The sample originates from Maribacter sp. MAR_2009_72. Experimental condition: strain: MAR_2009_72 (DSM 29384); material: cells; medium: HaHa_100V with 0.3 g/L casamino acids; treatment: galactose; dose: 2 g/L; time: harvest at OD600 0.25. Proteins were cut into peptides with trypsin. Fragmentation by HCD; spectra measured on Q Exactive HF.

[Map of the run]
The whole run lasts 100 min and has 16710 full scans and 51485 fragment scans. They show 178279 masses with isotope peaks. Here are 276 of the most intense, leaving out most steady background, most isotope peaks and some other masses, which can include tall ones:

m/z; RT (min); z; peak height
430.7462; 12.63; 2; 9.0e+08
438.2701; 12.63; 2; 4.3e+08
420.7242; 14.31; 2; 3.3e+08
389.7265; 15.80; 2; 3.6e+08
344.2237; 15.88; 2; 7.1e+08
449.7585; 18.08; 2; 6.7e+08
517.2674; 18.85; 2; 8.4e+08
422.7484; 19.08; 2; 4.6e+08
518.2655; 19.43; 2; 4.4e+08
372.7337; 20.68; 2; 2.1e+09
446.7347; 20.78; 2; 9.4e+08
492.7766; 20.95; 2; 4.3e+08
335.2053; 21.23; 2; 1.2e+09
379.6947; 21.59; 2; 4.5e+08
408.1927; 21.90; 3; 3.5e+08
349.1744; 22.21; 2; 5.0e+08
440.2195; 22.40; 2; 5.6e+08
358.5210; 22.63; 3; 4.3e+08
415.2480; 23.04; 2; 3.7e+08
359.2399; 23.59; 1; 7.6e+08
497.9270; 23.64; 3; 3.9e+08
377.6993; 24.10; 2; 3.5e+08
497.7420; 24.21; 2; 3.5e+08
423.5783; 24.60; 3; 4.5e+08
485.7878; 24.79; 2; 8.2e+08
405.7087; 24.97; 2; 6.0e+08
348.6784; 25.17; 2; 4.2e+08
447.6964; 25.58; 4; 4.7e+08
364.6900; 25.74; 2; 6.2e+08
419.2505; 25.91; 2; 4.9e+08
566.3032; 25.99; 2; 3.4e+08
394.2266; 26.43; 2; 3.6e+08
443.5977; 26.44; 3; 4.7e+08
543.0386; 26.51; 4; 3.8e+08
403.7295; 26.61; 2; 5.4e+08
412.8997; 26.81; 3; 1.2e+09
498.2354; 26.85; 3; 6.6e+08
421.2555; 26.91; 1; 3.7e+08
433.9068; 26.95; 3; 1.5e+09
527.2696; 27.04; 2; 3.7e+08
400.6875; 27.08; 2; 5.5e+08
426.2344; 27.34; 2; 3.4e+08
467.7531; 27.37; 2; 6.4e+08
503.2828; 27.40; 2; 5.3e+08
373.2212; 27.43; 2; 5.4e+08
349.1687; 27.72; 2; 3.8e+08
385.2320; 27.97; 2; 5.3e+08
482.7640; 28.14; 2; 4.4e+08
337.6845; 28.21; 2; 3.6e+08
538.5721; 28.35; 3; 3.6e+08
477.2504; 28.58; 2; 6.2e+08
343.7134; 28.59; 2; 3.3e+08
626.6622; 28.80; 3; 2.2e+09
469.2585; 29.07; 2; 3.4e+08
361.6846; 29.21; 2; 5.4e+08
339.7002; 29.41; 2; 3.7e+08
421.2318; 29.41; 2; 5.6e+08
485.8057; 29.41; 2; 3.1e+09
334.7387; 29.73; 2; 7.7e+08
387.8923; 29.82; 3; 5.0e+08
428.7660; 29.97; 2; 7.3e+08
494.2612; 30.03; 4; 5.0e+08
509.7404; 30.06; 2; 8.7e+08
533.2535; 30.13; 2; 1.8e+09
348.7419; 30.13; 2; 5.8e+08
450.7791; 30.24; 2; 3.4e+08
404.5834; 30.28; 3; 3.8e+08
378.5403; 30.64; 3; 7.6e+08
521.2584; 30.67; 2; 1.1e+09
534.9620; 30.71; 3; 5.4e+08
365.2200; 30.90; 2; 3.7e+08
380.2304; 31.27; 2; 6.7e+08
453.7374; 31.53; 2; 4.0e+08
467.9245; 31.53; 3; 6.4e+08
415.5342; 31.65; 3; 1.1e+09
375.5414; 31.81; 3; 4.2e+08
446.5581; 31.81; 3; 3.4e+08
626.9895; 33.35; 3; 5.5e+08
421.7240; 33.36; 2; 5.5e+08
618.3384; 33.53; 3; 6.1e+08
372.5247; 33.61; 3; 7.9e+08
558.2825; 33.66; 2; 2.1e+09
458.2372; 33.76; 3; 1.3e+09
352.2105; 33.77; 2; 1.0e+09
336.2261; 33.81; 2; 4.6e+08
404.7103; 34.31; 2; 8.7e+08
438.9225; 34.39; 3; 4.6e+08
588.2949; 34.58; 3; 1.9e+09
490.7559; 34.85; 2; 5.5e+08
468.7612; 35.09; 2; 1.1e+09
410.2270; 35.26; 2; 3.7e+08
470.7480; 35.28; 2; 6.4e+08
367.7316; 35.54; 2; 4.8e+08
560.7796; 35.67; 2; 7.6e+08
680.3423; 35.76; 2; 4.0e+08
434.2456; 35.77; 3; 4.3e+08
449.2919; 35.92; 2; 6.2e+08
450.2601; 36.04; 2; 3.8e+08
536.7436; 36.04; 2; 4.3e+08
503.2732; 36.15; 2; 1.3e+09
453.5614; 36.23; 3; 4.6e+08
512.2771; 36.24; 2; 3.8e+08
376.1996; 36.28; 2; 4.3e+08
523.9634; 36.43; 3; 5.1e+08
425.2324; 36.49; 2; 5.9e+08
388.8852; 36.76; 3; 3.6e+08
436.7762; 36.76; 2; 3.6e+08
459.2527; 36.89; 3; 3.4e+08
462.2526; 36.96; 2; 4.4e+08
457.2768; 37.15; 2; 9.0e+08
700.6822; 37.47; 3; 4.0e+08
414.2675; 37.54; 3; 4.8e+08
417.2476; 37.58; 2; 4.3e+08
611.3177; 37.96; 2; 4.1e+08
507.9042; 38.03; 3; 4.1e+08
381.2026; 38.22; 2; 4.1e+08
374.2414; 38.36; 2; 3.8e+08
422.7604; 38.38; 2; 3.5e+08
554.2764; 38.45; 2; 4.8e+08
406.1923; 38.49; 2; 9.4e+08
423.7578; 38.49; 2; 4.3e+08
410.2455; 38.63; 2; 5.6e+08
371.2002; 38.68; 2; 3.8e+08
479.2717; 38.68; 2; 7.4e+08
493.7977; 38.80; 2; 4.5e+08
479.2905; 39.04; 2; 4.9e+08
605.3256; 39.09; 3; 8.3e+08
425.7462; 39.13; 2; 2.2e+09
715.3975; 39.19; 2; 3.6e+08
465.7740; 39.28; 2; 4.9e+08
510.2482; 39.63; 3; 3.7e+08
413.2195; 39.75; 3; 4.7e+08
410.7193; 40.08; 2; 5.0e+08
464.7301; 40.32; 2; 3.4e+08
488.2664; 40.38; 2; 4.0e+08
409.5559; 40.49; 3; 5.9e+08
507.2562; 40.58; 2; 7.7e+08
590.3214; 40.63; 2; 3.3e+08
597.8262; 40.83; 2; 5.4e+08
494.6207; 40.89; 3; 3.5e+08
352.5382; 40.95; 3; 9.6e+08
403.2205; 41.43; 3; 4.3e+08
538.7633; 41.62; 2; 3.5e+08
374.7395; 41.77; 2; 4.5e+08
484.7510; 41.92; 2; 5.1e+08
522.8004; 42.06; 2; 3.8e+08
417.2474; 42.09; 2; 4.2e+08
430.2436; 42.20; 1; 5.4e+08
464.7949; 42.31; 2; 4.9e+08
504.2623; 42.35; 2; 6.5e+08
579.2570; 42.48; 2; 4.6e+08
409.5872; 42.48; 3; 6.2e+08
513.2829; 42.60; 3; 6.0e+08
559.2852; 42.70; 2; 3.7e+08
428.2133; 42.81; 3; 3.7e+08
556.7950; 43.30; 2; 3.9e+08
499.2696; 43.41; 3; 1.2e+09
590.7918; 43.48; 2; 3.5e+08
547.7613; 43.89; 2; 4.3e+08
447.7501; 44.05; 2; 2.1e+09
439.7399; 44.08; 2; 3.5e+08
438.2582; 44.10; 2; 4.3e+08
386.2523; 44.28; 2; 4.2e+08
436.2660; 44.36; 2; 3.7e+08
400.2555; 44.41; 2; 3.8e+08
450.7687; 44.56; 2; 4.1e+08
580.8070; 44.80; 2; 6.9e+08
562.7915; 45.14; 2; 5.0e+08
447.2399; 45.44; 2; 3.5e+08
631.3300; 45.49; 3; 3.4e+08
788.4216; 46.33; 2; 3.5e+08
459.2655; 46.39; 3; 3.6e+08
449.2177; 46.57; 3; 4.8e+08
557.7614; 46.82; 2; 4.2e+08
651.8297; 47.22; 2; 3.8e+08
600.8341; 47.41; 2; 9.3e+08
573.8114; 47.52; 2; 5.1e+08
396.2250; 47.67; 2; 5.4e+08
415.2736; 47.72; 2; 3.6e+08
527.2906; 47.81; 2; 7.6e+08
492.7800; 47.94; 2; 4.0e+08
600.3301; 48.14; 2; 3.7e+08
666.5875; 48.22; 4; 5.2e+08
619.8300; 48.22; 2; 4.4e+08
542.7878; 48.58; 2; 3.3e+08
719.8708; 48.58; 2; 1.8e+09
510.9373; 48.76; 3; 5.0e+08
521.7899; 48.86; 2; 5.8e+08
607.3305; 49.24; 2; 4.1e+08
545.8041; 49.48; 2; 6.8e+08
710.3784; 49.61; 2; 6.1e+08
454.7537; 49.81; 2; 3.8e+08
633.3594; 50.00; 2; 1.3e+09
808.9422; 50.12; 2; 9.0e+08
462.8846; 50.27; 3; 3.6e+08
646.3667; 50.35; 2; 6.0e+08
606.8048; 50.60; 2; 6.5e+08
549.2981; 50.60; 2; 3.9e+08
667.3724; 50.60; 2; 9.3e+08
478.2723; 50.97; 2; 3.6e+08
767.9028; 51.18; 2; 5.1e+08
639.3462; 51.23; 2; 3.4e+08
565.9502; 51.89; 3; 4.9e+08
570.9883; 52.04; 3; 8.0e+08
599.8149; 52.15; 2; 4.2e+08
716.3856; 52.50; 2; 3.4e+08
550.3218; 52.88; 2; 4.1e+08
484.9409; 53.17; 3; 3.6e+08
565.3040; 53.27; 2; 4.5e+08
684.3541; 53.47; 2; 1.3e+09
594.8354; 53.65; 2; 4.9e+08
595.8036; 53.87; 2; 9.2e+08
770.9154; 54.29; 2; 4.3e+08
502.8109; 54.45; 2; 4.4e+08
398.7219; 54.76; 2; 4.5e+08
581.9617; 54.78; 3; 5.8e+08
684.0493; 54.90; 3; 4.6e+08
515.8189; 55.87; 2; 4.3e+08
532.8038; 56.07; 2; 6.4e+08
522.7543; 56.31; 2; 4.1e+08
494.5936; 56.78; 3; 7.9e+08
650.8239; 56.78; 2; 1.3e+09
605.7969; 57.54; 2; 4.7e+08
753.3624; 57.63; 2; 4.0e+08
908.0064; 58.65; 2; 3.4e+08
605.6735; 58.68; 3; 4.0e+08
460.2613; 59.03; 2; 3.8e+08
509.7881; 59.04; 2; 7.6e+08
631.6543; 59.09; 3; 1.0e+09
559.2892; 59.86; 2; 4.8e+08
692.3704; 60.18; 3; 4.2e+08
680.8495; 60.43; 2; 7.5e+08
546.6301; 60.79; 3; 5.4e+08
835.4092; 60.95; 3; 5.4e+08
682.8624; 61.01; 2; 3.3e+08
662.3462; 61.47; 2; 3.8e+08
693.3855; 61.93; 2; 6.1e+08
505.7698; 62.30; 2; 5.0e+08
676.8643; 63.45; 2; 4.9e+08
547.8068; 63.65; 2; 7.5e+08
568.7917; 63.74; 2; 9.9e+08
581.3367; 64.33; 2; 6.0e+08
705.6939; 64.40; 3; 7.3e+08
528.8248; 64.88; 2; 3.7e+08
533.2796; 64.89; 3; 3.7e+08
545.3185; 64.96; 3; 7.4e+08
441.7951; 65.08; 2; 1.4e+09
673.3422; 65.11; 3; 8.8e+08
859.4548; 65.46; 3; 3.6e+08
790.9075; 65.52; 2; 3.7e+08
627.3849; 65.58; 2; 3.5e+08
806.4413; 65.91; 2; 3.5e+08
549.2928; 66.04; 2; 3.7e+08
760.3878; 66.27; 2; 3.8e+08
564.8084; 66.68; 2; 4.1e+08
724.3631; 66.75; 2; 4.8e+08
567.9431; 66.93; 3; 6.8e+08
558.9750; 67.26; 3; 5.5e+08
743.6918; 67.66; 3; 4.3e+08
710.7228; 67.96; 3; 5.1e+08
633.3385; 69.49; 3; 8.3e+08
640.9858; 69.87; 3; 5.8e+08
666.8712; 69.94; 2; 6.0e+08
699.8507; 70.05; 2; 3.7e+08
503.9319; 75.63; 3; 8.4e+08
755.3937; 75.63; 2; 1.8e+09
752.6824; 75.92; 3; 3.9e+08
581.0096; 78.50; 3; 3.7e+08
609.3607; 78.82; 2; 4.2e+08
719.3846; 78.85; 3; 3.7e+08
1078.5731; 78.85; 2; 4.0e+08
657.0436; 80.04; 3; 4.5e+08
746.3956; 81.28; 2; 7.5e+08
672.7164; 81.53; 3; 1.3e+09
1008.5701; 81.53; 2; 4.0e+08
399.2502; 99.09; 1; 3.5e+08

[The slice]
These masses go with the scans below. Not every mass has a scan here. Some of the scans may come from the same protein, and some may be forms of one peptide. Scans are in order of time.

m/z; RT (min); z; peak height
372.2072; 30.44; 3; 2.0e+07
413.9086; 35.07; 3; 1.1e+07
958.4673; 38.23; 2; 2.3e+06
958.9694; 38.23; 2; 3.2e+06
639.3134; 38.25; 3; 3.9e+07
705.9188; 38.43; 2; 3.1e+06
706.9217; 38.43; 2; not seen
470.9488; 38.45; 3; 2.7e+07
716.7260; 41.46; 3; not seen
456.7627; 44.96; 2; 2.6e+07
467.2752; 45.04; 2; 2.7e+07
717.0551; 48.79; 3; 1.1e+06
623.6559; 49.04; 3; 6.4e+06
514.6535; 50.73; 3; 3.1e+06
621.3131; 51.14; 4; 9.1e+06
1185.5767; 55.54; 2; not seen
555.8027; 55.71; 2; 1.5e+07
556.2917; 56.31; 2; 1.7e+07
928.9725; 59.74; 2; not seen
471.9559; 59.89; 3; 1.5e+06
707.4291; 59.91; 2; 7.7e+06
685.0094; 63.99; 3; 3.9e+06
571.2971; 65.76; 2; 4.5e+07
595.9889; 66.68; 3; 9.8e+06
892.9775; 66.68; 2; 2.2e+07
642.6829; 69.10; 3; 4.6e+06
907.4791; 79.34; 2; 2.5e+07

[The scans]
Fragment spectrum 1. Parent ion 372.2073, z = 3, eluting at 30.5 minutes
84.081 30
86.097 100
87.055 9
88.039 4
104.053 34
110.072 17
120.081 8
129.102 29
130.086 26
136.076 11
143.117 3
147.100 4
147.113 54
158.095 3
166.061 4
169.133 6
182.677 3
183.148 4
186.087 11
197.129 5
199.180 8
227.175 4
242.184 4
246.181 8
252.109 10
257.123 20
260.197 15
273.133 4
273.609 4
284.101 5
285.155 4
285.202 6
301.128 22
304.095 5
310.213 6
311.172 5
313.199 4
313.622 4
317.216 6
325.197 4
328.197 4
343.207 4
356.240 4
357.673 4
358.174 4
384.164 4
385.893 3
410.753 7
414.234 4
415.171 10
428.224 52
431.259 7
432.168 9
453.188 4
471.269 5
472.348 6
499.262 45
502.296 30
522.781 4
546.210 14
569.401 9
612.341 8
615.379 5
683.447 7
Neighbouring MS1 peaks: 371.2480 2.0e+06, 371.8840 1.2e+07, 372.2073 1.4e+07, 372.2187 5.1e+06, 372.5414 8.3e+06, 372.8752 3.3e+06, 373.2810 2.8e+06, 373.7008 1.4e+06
Fragment ions:
147.11  y1 +K
260.20  y2 +L
472.35  y4 +VL
569.40  y5 +P
285.20  y5++
683.45  y6 +N
410.75  y7++ +H
432.17  b3 +MYH
546.21  b4 +N
273.61  b4++
129.10  y1-H2O
130.09  y1-NH3
242.18  y2-H2O
313.62  b5-NH3++
169.13  PV-CO internal
197.13  PV internal
199.18  LL-CO internal
227.18  LL internal
252.11  HN internal
273.13  YH-CO internal
301.13  YH internal
310.21  PVL internal
311.17  NPV internal
415.17  YHN internal
84.08  immonium K-NH3
86.10  immonium L/I
87.06  immonium N
104.05  immonium M
110.07  immonium H
136.08  immonium Y
Assignment: MYHNPVLLK, confident, 99%
Protein: Ribosomal RNA small subunit methyltransferase H (rsmH, A0ABY0U0Y0, Maribacter dokdonensis)

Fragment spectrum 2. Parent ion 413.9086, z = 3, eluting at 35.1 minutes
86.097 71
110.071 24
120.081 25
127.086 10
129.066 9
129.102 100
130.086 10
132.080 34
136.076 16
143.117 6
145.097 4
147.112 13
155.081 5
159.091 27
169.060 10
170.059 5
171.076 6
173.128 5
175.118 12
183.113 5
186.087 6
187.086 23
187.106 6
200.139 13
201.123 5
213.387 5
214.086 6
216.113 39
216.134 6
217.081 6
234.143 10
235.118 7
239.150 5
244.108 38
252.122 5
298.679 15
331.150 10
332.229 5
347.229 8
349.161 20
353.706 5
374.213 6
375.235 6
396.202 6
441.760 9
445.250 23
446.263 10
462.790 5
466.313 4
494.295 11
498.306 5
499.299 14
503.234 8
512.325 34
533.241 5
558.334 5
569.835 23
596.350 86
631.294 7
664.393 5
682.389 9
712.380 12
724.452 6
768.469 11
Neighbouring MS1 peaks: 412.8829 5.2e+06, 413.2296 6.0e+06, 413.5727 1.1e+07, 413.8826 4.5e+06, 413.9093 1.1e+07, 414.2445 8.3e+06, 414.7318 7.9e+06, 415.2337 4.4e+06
Fragment ions:
175.12  y1 +R
374.21  y3 +QA
445.25  y4 +A
558.33  y5 +L
768.47  y7 +PL
462.79  y8++ +R
512.33  y9++ +V
569.84  y10++ +D
217.08  b2 +TD
682.39  b6
466.31  VRPL internal
86.10  immonium L/I
Assignment: TDVRPLLAQAR, confident, 99%

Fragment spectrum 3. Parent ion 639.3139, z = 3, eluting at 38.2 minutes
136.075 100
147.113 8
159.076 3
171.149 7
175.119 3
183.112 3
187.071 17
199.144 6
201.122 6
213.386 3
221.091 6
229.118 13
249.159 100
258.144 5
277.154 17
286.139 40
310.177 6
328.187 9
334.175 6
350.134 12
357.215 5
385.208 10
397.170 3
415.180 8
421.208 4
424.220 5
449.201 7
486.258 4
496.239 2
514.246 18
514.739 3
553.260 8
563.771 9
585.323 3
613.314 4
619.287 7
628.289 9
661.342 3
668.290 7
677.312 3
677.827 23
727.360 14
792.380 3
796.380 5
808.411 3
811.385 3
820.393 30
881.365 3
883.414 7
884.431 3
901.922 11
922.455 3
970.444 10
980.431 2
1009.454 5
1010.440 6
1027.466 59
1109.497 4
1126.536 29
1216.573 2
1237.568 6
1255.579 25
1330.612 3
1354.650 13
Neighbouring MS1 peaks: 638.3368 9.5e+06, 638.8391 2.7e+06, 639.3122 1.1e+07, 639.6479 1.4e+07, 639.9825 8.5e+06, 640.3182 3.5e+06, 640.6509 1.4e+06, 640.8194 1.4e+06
Fragment ions:
147.11  y1 +K
310.18  y2 +Y
424.22  y3 +N
553.26  y4 +E
668.29  y5 +D
796.38  y6 +K
883.41  y7 +S
970.44  y8 +S
1027.47  y9 +G
1126.54  y10 +V
563.77  y10++
1255.58  y11 +E
628.29  y11++
1354.65  y12 +V
677.83  y12++
727.36  y13++ +V
820.39  y15++ +GE
901.92  y16++ +Y
277.15  b2 +LY
334.18  b3 +G
1009.45  y9-H2O
1010.44  y9-NH3
1237.57  y11-H2O
619.29  y11-H2O++
811.39  y15-H2O++
249.16  a2
159.08  GE-CO internal
171.15  VV-CO internal
187.07  GE internal
199.14  VV internal
221.09  YG internal
286.14  GEV internal
328.19  EVV internal
350.13  YGE internal
385.21  GEVV internal
449.20  YGEV internal
136.08  immonium Y
Assignment: LYGEVVEVGSSKDENYK, confident, 99%
Likely interfering peptide: IDKNFMNQIR (2+, m/z 639.83): y1 175.12, b2 229.12, b3 357.22, y5 661.34, y6 808.41, y7 922.46

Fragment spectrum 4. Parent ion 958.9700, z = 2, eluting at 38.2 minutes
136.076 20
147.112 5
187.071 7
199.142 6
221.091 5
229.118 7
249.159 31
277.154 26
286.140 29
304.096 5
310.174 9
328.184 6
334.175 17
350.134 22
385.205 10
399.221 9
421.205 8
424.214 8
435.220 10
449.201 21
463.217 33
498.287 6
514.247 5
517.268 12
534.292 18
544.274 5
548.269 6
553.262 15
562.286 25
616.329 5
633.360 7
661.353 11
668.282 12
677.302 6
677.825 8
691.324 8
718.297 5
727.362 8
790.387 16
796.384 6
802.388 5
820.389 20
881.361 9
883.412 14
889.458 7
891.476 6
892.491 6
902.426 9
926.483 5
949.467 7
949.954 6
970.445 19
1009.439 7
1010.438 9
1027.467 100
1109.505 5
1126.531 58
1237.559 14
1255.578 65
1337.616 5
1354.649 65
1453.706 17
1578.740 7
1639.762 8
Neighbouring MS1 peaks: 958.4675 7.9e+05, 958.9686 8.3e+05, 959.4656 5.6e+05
Fragment ions:
147.11  y1 +K
310.17  y2 +Y
424.21  y3 +N
553.26  y4 +E
668.28  y5 +D
796.38  y6 +K
883.41  y7 +S
970.45  y8 +S
1027.47  y9 +G
1126.53  y10 +V
1255.58  y11 +E
1354.65  y12 +V
677.83  y12++
1453.71  y13 +V
727.36  y13++
1639.76  y15 +GE
820.39  y15++
277.15  b2 +LY
334.18  b3 +G
463.22  b4 +E
562.29  b5 +V
661.35  b6 +V
790.39  b7 +E
889.46  b8 +V
1009.44  y9-H2O
1010.44  y9-NH3
1109.51  y10-NH3
1237.56  y11-H2O
1337.62  y12-NH3
544.27  b5-H2O
249.16  a2
435.22  a4
534.29  a5
633.36  a6
949.47  prec-H2O++
949.95  prec-NH3++
187.07  GE internal
199.14  VV internal
221.09  YG internal
229.12  EV internal
286.14  GEV internal
328.18  EVV internal
350.13  YGE internal
385.21  GEVV internal
449.20  YGEV internal
136.08  immonium Y
Assignment: LYGEVVEVGSSKDENYK with an M+1 precursor, confident, 99%

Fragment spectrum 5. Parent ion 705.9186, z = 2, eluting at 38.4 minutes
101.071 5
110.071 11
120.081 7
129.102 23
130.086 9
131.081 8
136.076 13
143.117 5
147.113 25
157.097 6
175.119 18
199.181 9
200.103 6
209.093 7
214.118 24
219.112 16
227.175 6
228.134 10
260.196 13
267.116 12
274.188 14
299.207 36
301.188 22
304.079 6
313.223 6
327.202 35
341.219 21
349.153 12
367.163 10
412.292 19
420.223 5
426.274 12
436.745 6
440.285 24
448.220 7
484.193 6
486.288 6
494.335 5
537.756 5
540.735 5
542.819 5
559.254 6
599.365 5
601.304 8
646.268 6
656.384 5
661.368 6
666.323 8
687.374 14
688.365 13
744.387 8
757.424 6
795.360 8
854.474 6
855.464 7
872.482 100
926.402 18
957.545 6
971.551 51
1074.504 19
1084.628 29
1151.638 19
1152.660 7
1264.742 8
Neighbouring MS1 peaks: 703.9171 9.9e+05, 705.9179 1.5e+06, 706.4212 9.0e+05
Fragment ions:
147.11  y1 +K
260.20  y2 +I
872.48  y7
436.75  y7++
971.55  y8 +V
1084.63  y9 +I
542.82  y9++
599.37  y10++ +L
656.38  y12++ +GG
157.10  b2 +VG
214.12  b3 +G
327.20  b4 +L
440.29  b5 +I
1151.64  b11
130.09  y1-NH3
757.42  y6-H2O
854.47  y7-H2O
855.46  y7-NH3
129.10  a2
299.21  a4
412.29  a5
199.18  LI-CO internal
227.18  LI internal
228.13  GGL internal
341.22  GGLI internal
Assignment: VGGLIVPTREEIK, confident, 99%
Protein: Ribosomal RNA small subunit methyltransferase H (rsmH, A0ABY0U0Y0, Maribacter dokdonensis)

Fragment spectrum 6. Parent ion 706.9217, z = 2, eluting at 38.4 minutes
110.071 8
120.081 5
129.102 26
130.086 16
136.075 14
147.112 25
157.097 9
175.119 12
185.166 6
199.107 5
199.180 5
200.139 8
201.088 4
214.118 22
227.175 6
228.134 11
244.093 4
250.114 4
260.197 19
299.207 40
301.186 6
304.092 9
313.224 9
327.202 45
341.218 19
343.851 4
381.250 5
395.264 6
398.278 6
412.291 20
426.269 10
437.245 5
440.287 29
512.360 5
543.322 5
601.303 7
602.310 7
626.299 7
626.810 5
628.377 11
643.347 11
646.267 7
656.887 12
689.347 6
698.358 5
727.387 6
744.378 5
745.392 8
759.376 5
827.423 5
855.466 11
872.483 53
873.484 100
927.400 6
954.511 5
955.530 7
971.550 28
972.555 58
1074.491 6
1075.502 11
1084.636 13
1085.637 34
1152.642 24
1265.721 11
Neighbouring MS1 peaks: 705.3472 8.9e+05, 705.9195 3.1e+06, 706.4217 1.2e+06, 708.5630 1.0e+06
Fragment ions:
147.11  y1 +K
260.20  y2 +I
872.48  y7
971.55  y8 +V
1084.64  y9 +I
157.10  b2 +VG
214.12  b3 +G
327.20  b4 +L
440.29  b5 +I
130.09  y1-NH3
129.10  a2
299.21  a4
412.29  a5
228.13  GGL internal
341.22  GGLI internal
873.48  y7 13C
972.56  y8 13C
1085.64  y9 13C
Assignment: VGGLIVPTREEIK with an M+2 precursor, confident, 99%
Protein: Ribosomal RNA small subunit methyltransferase H (rsmH, A0ABY0U0Y0, Maribacter dokdonensis)

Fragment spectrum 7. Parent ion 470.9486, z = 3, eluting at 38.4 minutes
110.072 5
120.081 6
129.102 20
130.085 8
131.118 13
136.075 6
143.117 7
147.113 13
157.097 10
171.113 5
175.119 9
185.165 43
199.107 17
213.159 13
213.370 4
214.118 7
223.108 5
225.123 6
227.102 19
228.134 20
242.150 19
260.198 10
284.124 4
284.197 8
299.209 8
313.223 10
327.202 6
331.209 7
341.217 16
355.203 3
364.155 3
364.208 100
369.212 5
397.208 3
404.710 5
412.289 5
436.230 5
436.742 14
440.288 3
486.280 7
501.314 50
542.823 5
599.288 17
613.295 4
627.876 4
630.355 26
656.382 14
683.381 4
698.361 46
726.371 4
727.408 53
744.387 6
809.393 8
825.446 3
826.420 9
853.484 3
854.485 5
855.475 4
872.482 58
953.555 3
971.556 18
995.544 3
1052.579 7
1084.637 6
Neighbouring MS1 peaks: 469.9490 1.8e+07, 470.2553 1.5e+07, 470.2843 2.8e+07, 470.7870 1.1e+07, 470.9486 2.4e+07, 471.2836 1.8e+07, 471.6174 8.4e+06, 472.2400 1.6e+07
Same neutral mass as scan 5, in a different charge state and at about the same time. The peaks in common include that scan's y1, y2, y7, y7++, y8, y9, y9++ and y12++.
Fragment ions:
147.11  y1 +K
260.20  y2 +I
872.48  y7
436.74  y7++
971.56  y8 +V
486.28  y8++
1084.64  y9 +I
542.82  y9++
627.88  y11++ +GL
656.38  y12++ +G
157.10  b2 +VG
214.12  b3 +G
327.20  b4 +L
440.29  b5 +I
130.09  y1-NH3
854.49  y7-H2O
953.56  y8-H2O
129.10  a2
299.21  a4
412.29  a5
228.13  GGL internal
284.20  GLI internal
341.22  GGLI internal
613.30  PTREE internal
Assignment: VGGLIVPTREEIK, confident, 99%
Protein: Ribosomal RNA small subunit methyltransferase H (rsmH, A0ABY0U0Y0, Maribacter dokdonensis)
Likely interfering peptide: LVPEGIVGR (2+, m/z 470.28): y1 175.12, b2 213.16, y3 331.21, y5 501.31, y6 630.36, y7 727.41

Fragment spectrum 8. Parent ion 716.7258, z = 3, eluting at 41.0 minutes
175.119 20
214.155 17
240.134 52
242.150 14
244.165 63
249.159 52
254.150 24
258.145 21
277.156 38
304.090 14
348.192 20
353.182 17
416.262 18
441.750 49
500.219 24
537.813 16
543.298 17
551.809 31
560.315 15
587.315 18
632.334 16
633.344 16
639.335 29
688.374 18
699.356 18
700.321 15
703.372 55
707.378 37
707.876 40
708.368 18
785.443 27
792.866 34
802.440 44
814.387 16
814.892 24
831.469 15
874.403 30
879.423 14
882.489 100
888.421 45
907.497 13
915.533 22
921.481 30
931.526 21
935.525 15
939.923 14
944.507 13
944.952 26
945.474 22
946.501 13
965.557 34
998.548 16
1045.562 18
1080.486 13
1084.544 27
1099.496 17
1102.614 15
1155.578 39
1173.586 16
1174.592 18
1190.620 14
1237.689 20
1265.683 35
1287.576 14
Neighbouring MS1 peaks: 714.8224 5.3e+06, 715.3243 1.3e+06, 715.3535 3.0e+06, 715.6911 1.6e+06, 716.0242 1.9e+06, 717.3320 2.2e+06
Fragment ions:
244.17  y2 +PK
688.37  y6
785.44  y7 +P
882.49  y8 +P
441.75  y8++
1045.56  y9 +Y
831.47  y14++
931.53  y16++ +SI
965.56  b9
1102.61  b10 +H
551.81  b10++
1265.68  b11 +Y
633.34  b11++
543.30  b10-NH3++
639.34  PPITTE internal
Assignment: NGNSILRPIHYPPITTEPK with an M+1 precursor, fairly confident, 90%

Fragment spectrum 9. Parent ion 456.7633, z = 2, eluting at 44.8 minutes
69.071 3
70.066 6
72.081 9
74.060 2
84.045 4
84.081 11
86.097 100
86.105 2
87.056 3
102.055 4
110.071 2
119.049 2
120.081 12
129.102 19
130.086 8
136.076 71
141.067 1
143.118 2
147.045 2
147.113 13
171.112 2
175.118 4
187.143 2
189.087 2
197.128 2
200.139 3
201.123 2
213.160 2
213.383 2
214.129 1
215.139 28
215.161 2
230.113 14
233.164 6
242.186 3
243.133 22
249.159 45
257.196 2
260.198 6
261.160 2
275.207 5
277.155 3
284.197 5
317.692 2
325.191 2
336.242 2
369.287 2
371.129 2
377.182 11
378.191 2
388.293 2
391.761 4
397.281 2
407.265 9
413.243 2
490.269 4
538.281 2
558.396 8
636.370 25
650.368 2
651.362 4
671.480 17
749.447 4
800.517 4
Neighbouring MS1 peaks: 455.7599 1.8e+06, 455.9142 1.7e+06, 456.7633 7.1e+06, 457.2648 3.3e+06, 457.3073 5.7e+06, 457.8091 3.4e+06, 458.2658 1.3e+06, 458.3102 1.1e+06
Fragment ions:
147.11  y1 +K
260.20  y2 +L
407.27  y3 +F
636.37  y5 +TQ
277.16  b2 +YI
129.10  y1-H2O
130.09  y1-NH3
242.19  y2-H2O
249.16  a2
187.14  IT-CO internal
197.13  IT-H2O internal
215.14  IT internal
230.11  TQ internal
233.16  FL-CO internal
261.16  FL internal
377.18  TQF internal
490.27  ITQF internal
74.06  immonium T
84.05  immonium Q-NH3
84.08  immonium K-NH3
86.10  immonium L/I
120.08  immonium F
136.08  immonium Y
Assignment: YITQFLK, confident, 99%
Protein: Ribosomal RNA small subunit methyltransferase H (rsmH, A0ABY0U0Y0, Maribacter dokdonensis)

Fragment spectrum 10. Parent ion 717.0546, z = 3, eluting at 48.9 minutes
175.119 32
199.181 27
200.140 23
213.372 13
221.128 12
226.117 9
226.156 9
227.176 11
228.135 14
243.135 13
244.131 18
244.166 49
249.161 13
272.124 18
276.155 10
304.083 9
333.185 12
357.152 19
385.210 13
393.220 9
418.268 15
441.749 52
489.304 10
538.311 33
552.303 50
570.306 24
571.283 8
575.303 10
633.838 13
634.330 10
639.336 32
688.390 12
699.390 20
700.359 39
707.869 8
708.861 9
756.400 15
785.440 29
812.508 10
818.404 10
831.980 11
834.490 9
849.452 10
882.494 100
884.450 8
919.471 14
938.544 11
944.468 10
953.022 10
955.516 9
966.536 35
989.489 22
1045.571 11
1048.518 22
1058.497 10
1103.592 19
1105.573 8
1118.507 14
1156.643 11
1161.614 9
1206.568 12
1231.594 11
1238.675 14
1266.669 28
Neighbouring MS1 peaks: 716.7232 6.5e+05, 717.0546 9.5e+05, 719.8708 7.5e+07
Fragment ions:
244.17  y2 +PK
575.30  y5 +TTE
688.39  y6 +I
785.44  y7 +P
393.22  y7++
882.49  y8 +P
441.75  y8++
1045.57  y9 +Y
756.40  b7
966.54  b9 +PI
1103.59  b10 +H
552.30  b10++
1266.67  b11 +Y
633.84  b11++
226.16  y2-H2O
938.54  a9
199.18  IL-CO internal
227.18  IL internal
639.34  PPITTE internal
Assignment: N(deam)GNSILRPIHYPPITTEPK with an M+1 precursor, leaning, 70%; alternatively NGN(deam)SILRPIHYPPITTEPK with an M+1 precursor, doubtful, 15%; alternatively other, doubtful, 15%

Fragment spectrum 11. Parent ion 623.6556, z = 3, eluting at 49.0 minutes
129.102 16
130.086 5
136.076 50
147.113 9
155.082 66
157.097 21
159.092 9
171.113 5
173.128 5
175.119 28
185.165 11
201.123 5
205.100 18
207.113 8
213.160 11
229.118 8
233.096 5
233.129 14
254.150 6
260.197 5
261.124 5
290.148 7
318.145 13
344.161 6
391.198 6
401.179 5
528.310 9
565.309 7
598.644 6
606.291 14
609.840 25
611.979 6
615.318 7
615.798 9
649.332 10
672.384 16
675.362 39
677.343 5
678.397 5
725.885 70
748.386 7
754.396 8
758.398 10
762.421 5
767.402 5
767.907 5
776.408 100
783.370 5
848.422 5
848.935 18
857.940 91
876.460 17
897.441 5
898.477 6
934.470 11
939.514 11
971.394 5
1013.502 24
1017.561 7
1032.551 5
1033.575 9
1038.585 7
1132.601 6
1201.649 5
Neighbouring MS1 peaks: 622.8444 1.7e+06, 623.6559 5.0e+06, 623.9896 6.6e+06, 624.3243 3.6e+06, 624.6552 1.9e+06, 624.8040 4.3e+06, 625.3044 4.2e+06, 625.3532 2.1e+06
Fragment ions:
175.12  y1 +R
672.38  y5
528.31  y8++ +VQR
609.84  y9++ +Y
675.36  y10++ +M
725.89  y11++ +T
776.41  y12++ +T
857.94  y13++ +Y
155.08  b2 +GP
318.15  b3 +Y
939.51  y7-NH3
1038.59  y8-NH3
1201.65  y9-NH3
767.40  y12-H2O++
848.94  y13-H2O++
401.18  b4-H2O
290.15  a3
205.10  TM-CO internal
233.10  TM internal
233.13  PY-CO internal
261.12  PY internal
391.20  YVQ internal
136.08  immonium Y
159.09  immonium W
767.91  y12-H2O++ 13C
Assignment: GPYTTMYVQRPWTIR, confident, 99%

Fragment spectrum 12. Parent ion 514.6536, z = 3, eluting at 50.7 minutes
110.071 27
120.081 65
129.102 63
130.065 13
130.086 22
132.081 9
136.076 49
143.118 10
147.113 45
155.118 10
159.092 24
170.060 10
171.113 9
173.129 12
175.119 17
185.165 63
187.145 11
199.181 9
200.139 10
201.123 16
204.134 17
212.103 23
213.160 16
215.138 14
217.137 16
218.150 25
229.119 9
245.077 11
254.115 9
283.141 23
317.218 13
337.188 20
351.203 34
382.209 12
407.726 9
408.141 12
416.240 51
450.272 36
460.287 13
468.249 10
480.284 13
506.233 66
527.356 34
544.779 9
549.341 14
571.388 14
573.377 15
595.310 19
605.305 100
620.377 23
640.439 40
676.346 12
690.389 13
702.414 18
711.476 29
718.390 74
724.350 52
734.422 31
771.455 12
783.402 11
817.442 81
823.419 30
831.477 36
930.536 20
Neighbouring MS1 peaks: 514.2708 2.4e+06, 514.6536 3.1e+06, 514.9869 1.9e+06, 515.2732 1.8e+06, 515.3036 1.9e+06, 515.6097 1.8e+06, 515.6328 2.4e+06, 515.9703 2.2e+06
Fragment ions:
147.11  y1 +K
204.13  y2 +G
351.20  y3 +F
450.27  y4 +V
549.34  y5 +V
620.38  y6 +A
734.42  y7 +N
831.48  y8 +P
416.24  y8++
527.36  b5
640.44  b6 +L
711.48  b7 +A
129.10  y1-H2O
130.09  y1-NH3
407.73  y8-NH3++
283.14  APN internal
382.21  PNAV internal
120.08  immonium F
Assignment: KLITALAPNAVVFGK, confident, 99%
Protein: alpha-L-fucosidase (SAMN05192540_3644, A0A1H4U2F0, Maribacter dokdonensis)
Likely interfering peptide: YRADVLVEDYVAK (3+, m/z 514.27): y2 218.15, y3 317.22, y4 480.28, b4 506.23, y5 595.31, b5 605.31, b6 718.39, y6 724.35, y7 823.42

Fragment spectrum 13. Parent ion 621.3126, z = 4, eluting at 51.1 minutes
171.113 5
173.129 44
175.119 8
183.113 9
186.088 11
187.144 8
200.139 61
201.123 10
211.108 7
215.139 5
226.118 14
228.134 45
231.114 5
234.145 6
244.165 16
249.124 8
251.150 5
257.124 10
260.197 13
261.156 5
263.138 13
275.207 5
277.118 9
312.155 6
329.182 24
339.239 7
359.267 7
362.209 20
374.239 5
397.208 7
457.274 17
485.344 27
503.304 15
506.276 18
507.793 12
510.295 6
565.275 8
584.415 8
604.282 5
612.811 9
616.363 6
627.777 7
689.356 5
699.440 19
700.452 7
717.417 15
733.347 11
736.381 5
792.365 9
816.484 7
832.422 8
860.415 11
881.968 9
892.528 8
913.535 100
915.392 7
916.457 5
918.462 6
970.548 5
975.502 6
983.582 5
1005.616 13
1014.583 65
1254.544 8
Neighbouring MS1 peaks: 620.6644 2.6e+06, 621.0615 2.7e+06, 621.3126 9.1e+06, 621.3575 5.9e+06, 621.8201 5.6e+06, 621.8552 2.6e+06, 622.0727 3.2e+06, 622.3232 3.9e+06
Fragment ions:
275.21  y2 +KK
485.34  y4 +PL
584.42  y5 +V
699.44  y6 +D
983.58  y9 +GNI
881.97  y15++
257.12  b3 +AGQ
Assignment: AGQFEGEPEKDFYGNIDVPLKK with an M+1 precursor, fairly confident, 90%
Protein: Ribosomal RNA small subunit methyltransferase H (rsmH, A0ABY0U0Y0, Maribacter dokdonensis)

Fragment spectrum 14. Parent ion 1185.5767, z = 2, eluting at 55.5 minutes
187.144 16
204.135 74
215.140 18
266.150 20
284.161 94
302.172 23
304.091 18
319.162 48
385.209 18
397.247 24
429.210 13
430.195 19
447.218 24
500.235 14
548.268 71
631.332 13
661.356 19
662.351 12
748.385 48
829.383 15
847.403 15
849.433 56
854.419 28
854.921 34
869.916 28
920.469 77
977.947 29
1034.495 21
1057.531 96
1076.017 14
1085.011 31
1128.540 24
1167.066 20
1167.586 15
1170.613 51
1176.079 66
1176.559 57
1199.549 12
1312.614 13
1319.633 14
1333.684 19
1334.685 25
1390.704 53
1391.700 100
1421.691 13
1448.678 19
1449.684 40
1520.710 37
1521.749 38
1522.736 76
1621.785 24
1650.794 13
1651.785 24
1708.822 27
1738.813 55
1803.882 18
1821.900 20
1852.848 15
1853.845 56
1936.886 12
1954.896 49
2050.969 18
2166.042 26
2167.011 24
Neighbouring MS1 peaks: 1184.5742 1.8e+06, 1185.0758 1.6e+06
Fragment ions: nothing assigned
Assignment: not identified

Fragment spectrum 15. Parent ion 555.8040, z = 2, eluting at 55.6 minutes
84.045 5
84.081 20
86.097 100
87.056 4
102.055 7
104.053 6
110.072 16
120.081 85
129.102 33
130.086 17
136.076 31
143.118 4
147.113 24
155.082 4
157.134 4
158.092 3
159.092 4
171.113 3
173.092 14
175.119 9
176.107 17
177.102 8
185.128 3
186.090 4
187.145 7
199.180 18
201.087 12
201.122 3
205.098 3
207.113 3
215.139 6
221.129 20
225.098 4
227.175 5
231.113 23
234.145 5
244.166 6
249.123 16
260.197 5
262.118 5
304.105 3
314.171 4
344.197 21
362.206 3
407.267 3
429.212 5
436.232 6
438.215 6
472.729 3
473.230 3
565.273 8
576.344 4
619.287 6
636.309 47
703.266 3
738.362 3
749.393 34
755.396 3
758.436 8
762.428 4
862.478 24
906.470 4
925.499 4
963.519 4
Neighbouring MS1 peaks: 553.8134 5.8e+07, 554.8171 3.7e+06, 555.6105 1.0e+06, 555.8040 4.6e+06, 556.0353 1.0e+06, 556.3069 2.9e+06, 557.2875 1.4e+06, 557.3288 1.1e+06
Fragment ions:
175.12  y1 +R
436.23  y3 +NF
565.27  y4 +E
636.31  y5 +A
749.39  y6 +I
862.48  y7 +L
963.52  y8 +T
249.12  b2 +FT
362.21  b3 +L
158.09  y1-NH3
619.29  y5-NH3
231.11  b2-H2O
344.20  b3-H2O
221.13  a2
157.13  IA-CO internal
173.09  AE-CO internal
185.13  IA internal
187.15  TL-CO internal
199.18  LI-CO internal
201.09  AE internal
215.14  TL internal
227.18  LI internal
262.12  NF internal
314.17  IAE internal
84.05  immonium E-H2O
86.10  immonium L/I
87.06  immonium N
102.06  immonium E
120.08  immonium F
Assignment: FTLIAENFR, fairly confident, 90%
Protein: Ribosomal RNA small subunit methyltransferase H (rsmH, A0ABY0U0Y0, Maribacter dokdonensis)

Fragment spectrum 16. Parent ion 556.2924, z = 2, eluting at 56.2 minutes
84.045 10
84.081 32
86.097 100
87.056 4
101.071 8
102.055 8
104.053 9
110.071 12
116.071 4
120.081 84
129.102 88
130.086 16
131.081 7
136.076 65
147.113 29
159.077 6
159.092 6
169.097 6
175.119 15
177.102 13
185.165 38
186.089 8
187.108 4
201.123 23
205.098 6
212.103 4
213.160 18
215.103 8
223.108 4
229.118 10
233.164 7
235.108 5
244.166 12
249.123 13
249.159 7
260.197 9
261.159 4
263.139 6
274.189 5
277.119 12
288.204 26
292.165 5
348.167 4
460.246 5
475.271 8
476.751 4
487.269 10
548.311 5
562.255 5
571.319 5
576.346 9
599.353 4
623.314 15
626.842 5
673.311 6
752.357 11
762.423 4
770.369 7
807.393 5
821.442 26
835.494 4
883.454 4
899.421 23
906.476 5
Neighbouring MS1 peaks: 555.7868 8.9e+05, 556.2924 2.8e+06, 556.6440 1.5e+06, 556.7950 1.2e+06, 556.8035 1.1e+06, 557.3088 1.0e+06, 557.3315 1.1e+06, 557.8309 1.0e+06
Fragment ions:
175.12  y1 +R
288.20  y2 +I
460.25  y4 +GD
623.31  y5 +Y
752.36  y6 +E
899.42  y7 +F
213.16  b2 +VL
185.17  a2
201.12  DI-CO internal
229.12  DI internal
233.16  LF-CO internal
249.12  FE-CO internal
261.16  LF internal
277.12  FE internal
84.05  immonium E-H2O
86.10  immonium L/I
102.06  immonium E
120.08  immonium F
136.08  immonium Y
Assignment: VLFEYGDIR, tentative, 50%; alternatively VLFEYGDLR, tentative, 50%
Leucine and isoleucine cannot be told apart here.
Protein: Ribosomal RNA small subunit methyltransferase H (rsmH, A0ABY0U0Y0, Maribacter dokdonensis)

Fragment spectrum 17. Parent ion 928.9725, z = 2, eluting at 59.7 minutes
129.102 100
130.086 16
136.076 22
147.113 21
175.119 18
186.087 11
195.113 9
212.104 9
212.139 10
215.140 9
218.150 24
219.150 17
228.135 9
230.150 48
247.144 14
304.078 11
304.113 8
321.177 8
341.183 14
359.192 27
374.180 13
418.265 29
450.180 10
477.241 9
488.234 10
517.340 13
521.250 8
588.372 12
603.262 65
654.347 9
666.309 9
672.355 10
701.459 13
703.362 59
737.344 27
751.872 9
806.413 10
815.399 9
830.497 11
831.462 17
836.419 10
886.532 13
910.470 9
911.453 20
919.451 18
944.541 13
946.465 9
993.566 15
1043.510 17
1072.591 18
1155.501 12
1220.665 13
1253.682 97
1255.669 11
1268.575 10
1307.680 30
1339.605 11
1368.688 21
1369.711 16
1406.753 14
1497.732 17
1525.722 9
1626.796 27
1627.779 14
Fragment ions:
147.11  y1 +K
218.15  y2 +A
418.27  y4 +SI
517.34  y5 +V
588.37  y6 +A
701.46  y7 +L
830.50  y8 +E
993.57  y9 +Y
1253.68  y11 +PY
1368.69  y12 +D
1497.73  y13 +E
1626.80  y14 +E
230.15  b2 +TK
359.19  b3 +E
488.23  b4 +E
603.26  b5 +D
1155.50  b9
1268.58  b10 +L
1339.61  b11 +A
1525.72  b13 +VS
129.10  y1-H2O
130.09  y1-NH3
212.14  b2-H2O
341.18  b3-H2O
919.45  prec-H2O++
666.31  PYYEL internal
136.08  immonium Y
Assignment: TKEEDPYYELAVSIAK with an M+1 precursor, confident, 99%

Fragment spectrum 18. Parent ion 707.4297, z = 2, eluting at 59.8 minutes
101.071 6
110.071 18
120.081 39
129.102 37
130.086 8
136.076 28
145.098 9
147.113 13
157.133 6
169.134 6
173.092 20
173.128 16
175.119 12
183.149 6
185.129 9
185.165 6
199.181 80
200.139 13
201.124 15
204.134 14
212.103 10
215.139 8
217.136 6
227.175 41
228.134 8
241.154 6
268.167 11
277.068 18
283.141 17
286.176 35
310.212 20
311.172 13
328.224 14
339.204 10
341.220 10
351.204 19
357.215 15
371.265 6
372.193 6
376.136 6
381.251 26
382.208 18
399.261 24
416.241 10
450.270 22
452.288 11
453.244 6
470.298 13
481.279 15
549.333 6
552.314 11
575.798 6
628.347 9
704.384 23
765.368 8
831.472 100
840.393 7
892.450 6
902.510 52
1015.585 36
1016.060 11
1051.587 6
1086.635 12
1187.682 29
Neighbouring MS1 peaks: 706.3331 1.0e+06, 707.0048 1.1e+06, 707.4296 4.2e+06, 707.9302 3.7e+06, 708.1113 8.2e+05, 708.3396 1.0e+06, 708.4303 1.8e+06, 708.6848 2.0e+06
Relative to scan 12, the neutral mass is about 128.09 Da lighter. Recurring here: that scan's y1, y2, y3, y4, y5, y8 and y8++. Moved by the same mass: that scan's b5 to 399.26 (b4 here).
Fragment ions:
147.11  y1 +K
204.13  y2 +G
351.20  y3 +F
450.27  y4 +V
549.33  y5 +V
831.47  y8 +PNA
416.24  y8++
902.51  y9 +A
1015.59  y10 +L
1086.64  y11 +A
1187.68  y12 +T
227.18  b2 +LI
328.22  b3 +T
399.26  b4 +A
129.10  y1-H2O
130.09  y1-NH3
310.21  b3-H2O
381.25  b4-H2O
199.18  a2
371.27  a4
145.10  TA-CO internal
157.13  AL-CO internal
173.09  TA internal
185.13  AL internal
212.10  PN internal
215.14  IT internal
268.17  ITA-H2O internal
283.14  APN internal
286.18  ITA internal
357.22  TALA internal
382.21  PNAV internal
481.28  PNAVV internal
628.35  PNAVVF internal
120.08  immonium F
Assignment: LITALAPNAVVFGK, confident, 99%
Protein: alpha-L-fucosidase (SAMN05192540_3644, A0A1H4U2F0, Maribacter dokdonensis)

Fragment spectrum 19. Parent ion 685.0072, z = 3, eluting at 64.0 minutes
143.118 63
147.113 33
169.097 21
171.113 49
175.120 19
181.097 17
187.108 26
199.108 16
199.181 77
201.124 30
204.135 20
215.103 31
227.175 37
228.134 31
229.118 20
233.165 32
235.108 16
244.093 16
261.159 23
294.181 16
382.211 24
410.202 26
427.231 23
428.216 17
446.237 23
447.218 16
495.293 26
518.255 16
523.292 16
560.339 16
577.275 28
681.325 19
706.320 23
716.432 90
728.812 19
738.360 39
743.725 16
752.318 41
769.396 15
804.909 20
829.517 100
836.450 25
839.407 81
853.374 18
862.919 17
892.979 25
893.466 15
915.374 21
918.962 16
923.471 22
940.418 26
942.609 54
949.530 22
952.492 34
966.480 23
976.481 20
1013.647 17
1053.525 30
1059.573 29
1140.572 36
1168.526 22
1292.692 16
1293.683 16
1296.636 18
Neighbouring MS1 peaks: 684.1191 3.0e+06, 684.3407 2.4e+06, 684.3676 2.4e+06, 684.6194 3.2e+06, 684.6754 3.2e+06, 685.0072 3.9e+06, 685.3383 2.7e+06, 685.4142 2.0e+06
Fragment ions:
147.11  y1 +K
446.24  y4 +GNQ
577.28  y5 +M
706.32  y6 +E
853.37  y7 +F
940.42  y8 +S
1168.53  y10 +DL
1296.64  y11 +K
769.40  y14++ +AGI
804.91  y15++ +A
918.96  y17++ +LD
976.48  y18++ +D
215.10  b2 +VD
518.26  y9-H2O++
187.11  a2
Assignment: VDLDAAGIKDLSFEMGNQK with an M+2 precursor, confident, 99%

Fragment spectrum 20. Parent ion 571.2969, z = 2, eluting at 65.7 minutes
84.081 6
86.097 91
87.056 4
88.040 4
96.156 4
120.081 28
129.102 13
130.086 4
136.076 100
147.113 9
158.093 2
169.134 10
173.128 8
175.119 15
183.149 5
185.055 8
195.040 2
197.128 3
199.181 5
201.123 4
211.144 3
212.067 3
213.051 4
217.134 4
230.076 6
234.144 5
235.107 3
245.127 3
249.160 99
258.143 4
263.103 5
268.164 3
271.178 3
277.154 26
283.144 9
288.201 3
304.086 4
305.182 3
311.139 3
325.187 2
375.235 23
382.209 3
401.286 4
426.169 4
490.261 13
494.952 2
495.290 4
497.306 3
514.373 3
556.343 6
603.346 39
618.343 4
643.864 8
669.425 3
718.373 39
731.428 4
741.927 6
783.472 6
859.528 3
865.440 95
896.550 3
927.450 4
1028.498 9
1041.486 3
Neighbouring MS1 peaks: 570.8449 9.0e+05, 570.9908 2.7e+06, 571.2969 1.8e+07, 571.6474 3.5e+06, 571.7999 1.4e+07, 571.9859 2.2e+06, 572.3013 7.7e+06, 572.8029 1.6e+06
Fragment ions:
175.12  y1 +R
288.20  y2 +I
375.24  y3 +S
490.26  y4 +D
603.35  y5 +I
718.37  y6 +D
865.44  y7 +F
1028.50  y8 +Y
277.15  b2 +LY
158.09  y1-NH3
271.18  y2-NH3
249.16  a2
173.13  SI-CO internal
201.12  SI internal
235.11  FD-CO internal
263.10  FD internal
283.14  YF-CO internal
311.14  YF internal
426.17  YFD internal
86.10  immonium L/I
88.04  immonium D
120.08  immonium F
136.08  immonium Y
Assignment: LYFDIDSIR, confident, 99%
Likely interfering peptide: DNPVANIEKLEALASK (3+, m/z 571.31): y1 147.11, b2 230.08, y2 234.14, y3 305.18, y6 618.34, y7 731.43, y8 859.53

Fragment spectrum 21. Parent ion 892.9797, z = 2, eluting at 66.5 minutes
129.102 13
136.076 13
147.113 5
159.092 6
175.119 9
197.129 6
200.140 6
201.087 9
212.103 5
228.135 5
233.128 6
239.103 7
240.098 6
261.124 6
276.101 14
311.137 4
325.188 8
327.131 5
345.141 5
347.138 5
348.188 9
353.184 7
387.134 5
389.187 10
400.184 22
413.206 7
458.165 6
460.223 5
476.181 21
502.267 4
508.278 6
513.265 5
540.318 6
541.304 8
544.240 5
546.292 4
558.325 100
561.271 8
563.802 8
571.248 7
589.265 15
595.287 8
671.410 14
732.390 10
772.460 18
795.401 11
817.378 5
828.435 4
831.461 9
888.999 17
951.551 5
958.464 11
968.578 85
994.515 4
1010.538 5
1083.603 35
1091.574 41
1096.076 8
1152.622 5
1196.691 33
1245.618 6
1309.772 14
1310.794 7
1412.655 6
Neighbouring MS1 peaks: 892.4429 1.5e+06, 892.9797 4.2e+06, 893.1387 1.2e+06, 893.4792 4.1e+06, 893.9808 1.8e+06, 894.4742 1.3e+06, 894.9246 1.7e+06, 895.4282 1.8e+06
Fragment ions:
147.11  y1 +K
348.19  y3 +NS
558.33  y5 +PL
671.41  y6 +L
772.46  y7 +T
968.58  y9 +PV
1083.60  y10 +D
1196.69  y11 +L
1309.77  y12 +I
201.09  b2 +AE
345.14  b4 +SG
476.18  b5 +M
589.27  b6 +I
817.38  b8 +LD
129.10  y1-H2O
540.32  y5-H2O
541.30  y5-NH3
951.55  y9-NH3
327.13  b4-H2O
561.27  a6
197.13  PV internal
200.14  LN-CO internal
228.14  LN internal
276.10  SGM internal
325.19  PLN internal
389.19  SGMI internal
413.21  DPVT internal
Assignment: AESGMILDPVTLPLNSK, confident, 99%

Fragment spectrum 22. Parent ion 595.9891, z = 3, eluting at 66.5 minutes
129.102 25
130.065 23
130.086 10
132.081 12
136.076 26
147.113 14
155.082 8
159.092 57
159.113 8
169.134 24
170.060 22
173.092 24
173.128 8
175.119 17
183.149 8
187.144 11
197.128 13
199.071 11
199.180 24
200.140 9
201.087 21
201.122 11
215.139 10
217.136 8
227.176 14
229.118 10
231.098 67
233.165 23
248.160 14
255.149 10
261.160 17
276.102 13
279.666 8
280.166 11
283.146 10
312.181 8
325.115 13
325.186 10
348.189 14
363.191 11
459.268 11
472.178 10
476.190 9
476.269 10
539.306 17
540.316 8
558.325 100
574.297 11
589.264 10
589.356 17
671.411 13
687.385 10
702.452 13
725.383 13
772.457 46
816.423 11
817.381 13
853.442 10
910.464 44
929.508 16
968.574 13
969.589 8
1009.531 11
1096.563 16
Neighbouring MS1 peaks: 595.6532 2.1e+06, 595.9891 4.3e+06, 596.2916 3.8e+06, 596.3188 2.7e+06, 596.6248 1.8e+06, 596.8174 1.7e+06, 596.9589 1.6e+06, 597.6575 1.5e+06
Fragment ions:
147.11  y1 +K
348.19  y3 +NS
558.33  y5 +PL
279.67  y5++
671.41  y6 +L
772.46  y7 +T
968.57  y9 +PV
201.09  b2 +AE
589.26  b6
817.38  b8 +LD
129.10  y1-H2O
130.09  y1-NH3
540.32  y5-H2O
173.09  a2
276.10  SGM internal
325.19  PLN internal
280.17  y5++ 13C
Assignment: AESGMILDPVTLPLNSK with an M+1 precursor, confident, 99%

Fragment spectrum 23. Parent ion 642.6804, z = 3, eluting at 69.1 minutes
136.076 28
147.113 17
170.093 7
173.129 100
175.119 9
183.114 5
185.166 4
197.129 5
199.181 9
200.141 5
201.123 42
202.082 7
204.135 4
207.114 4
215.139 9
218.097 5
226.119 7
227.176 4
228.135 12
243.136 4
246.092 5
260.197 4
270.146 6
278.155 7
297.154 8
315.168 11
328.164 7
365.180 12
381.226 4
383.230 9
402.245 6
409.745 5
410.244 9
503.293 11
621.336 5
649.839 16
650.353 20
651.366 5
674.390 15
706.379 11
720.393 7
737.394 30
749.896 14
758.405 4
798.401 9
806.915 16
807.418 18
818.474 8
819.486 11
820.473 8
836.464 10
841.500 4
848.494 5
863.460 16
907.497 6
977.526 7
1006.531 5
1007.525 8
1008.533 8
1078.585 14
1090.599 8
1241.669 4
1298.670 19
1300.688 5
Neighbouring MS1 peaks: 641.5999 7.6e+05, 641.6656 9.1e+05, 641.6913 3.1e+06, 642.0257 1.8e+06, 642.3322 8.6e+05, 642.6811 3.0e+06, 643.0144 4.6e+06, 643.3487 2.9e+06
Fragment ions:
147.11  y1 +K
278.16  y2 +M
365.18  y3 +S
720.39  y6 +ELL
848.49  y7 +K
977.53  y8 +E
1078.59  y9 +T
621.34  y10++ +Y
1298.67  y11 +G
649.84  y11++
706.38  y12++ +L
749.90  y13++ +S
806.92  y14++ +N
863.46  y15++ +L
201.12  b2 +SL
798.40  y14-NH3++
183.11  b2-H2O
410.24  b4-H2O
173.13  a2
199.18  LL-CO internal
200.14  LN-CO internal
202.08  NS internal
215.14  EL-CO internal
227.18  LL internal
228.14  LN internal
243.14  EL internal
297.15  LNS-H2O internal
315.17  LNS internal
136.08  immonium Y
807.42  y14++ 13C
Assignment: SLLNSLGYTEKELLSMK, confident, 99%

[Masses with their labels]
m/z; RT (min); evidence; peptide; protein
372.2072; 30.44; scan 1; MYHNPVLLK; rsmH
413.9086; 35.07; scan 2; TDVRPLLAQAR; -
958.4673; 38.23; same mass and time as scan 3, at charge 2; LYGEVVEVGSSKDENYK; -
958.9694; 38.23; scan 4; LYGEVVEVGSSKDENYK with an M+1 precursor; -
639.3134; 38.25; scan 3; LYGEVVEVGSSKDENYK; -
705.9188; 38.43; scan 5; VGGLIVPTREEIK; rsmH
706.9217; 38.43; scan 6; VGGLIVPTREEIK with an M+2 precursor; rsmH
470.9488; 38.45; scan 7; VGGLIVPTREEIK; rsmH
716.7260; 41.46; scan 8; NGNSILRPIHYPPITTEPK with an M+1 precursor; -
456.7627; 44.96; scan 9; YITQFLK; rsmH
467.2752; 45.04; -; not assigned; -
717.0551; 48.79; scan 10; N(deam)GNSILRPIHYPPITTEPK with an M+1 precursor (uncertain); -
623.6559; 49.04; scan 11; GPYTTMYVQRPWTIR; -
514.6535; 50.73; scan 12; KLITALAPNAVVFGK; alpha-L-fucosidase (A0A1H4U2F0)
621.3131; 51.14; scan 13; AGQFEGEPEKDFYGNIDVPLKK with an M+1 precursor; rsmH
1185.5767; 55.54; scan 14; not assigned; -
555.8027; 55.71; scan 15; FTLIAENFR; rsmH
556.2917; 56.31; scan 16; VLFEYGDIR (I or L uncertain); rsmH
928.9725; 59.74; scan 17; TKEEDPYYELAVSIAK with an M+1 precursor; -
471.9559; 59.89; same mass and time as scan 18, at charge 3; LITALAPNAVVFGK; alpha-L-fucosidase (A0A1H4U2F0)
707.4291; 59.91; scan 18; LITALAPNAVVFGK; alpha-L-fucosidase (A0A1H4U2F0)
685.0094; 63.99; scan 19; VDLDAAGIKDLSFEMGNQK with an M+2 precursor; -
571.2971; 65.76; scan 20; LYFDIDSIR; -
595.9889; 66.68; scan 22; AESGMILDPVTLPLNSK with an M+1 precursor; -
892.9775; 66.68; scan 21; AESGMILDPVTLPLNSK; -
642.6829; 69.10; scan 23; SLLNSLGYTEKELLSMK; -
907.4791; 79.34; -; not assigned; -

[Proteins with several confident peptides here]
- Scans 1, 5, 6, 7, 9, 13, 15 and 16: 6 peptides of Ribosomal RNA small subunit methyltransferase H (rsmH, A0ABY0U0Y0, Maribacter dokdonensis). These scans cover residues 1-9, 66-81, 144-152 and 247-281 of its 300 residues.
- Scans 12 and 18: 2 peptides of alpha-L-fucosidase (SAMN05192540_3644, A0A1H4U2F0, Maribacter dokdonensis). These scans cover residues 263-277 of its 752 residues.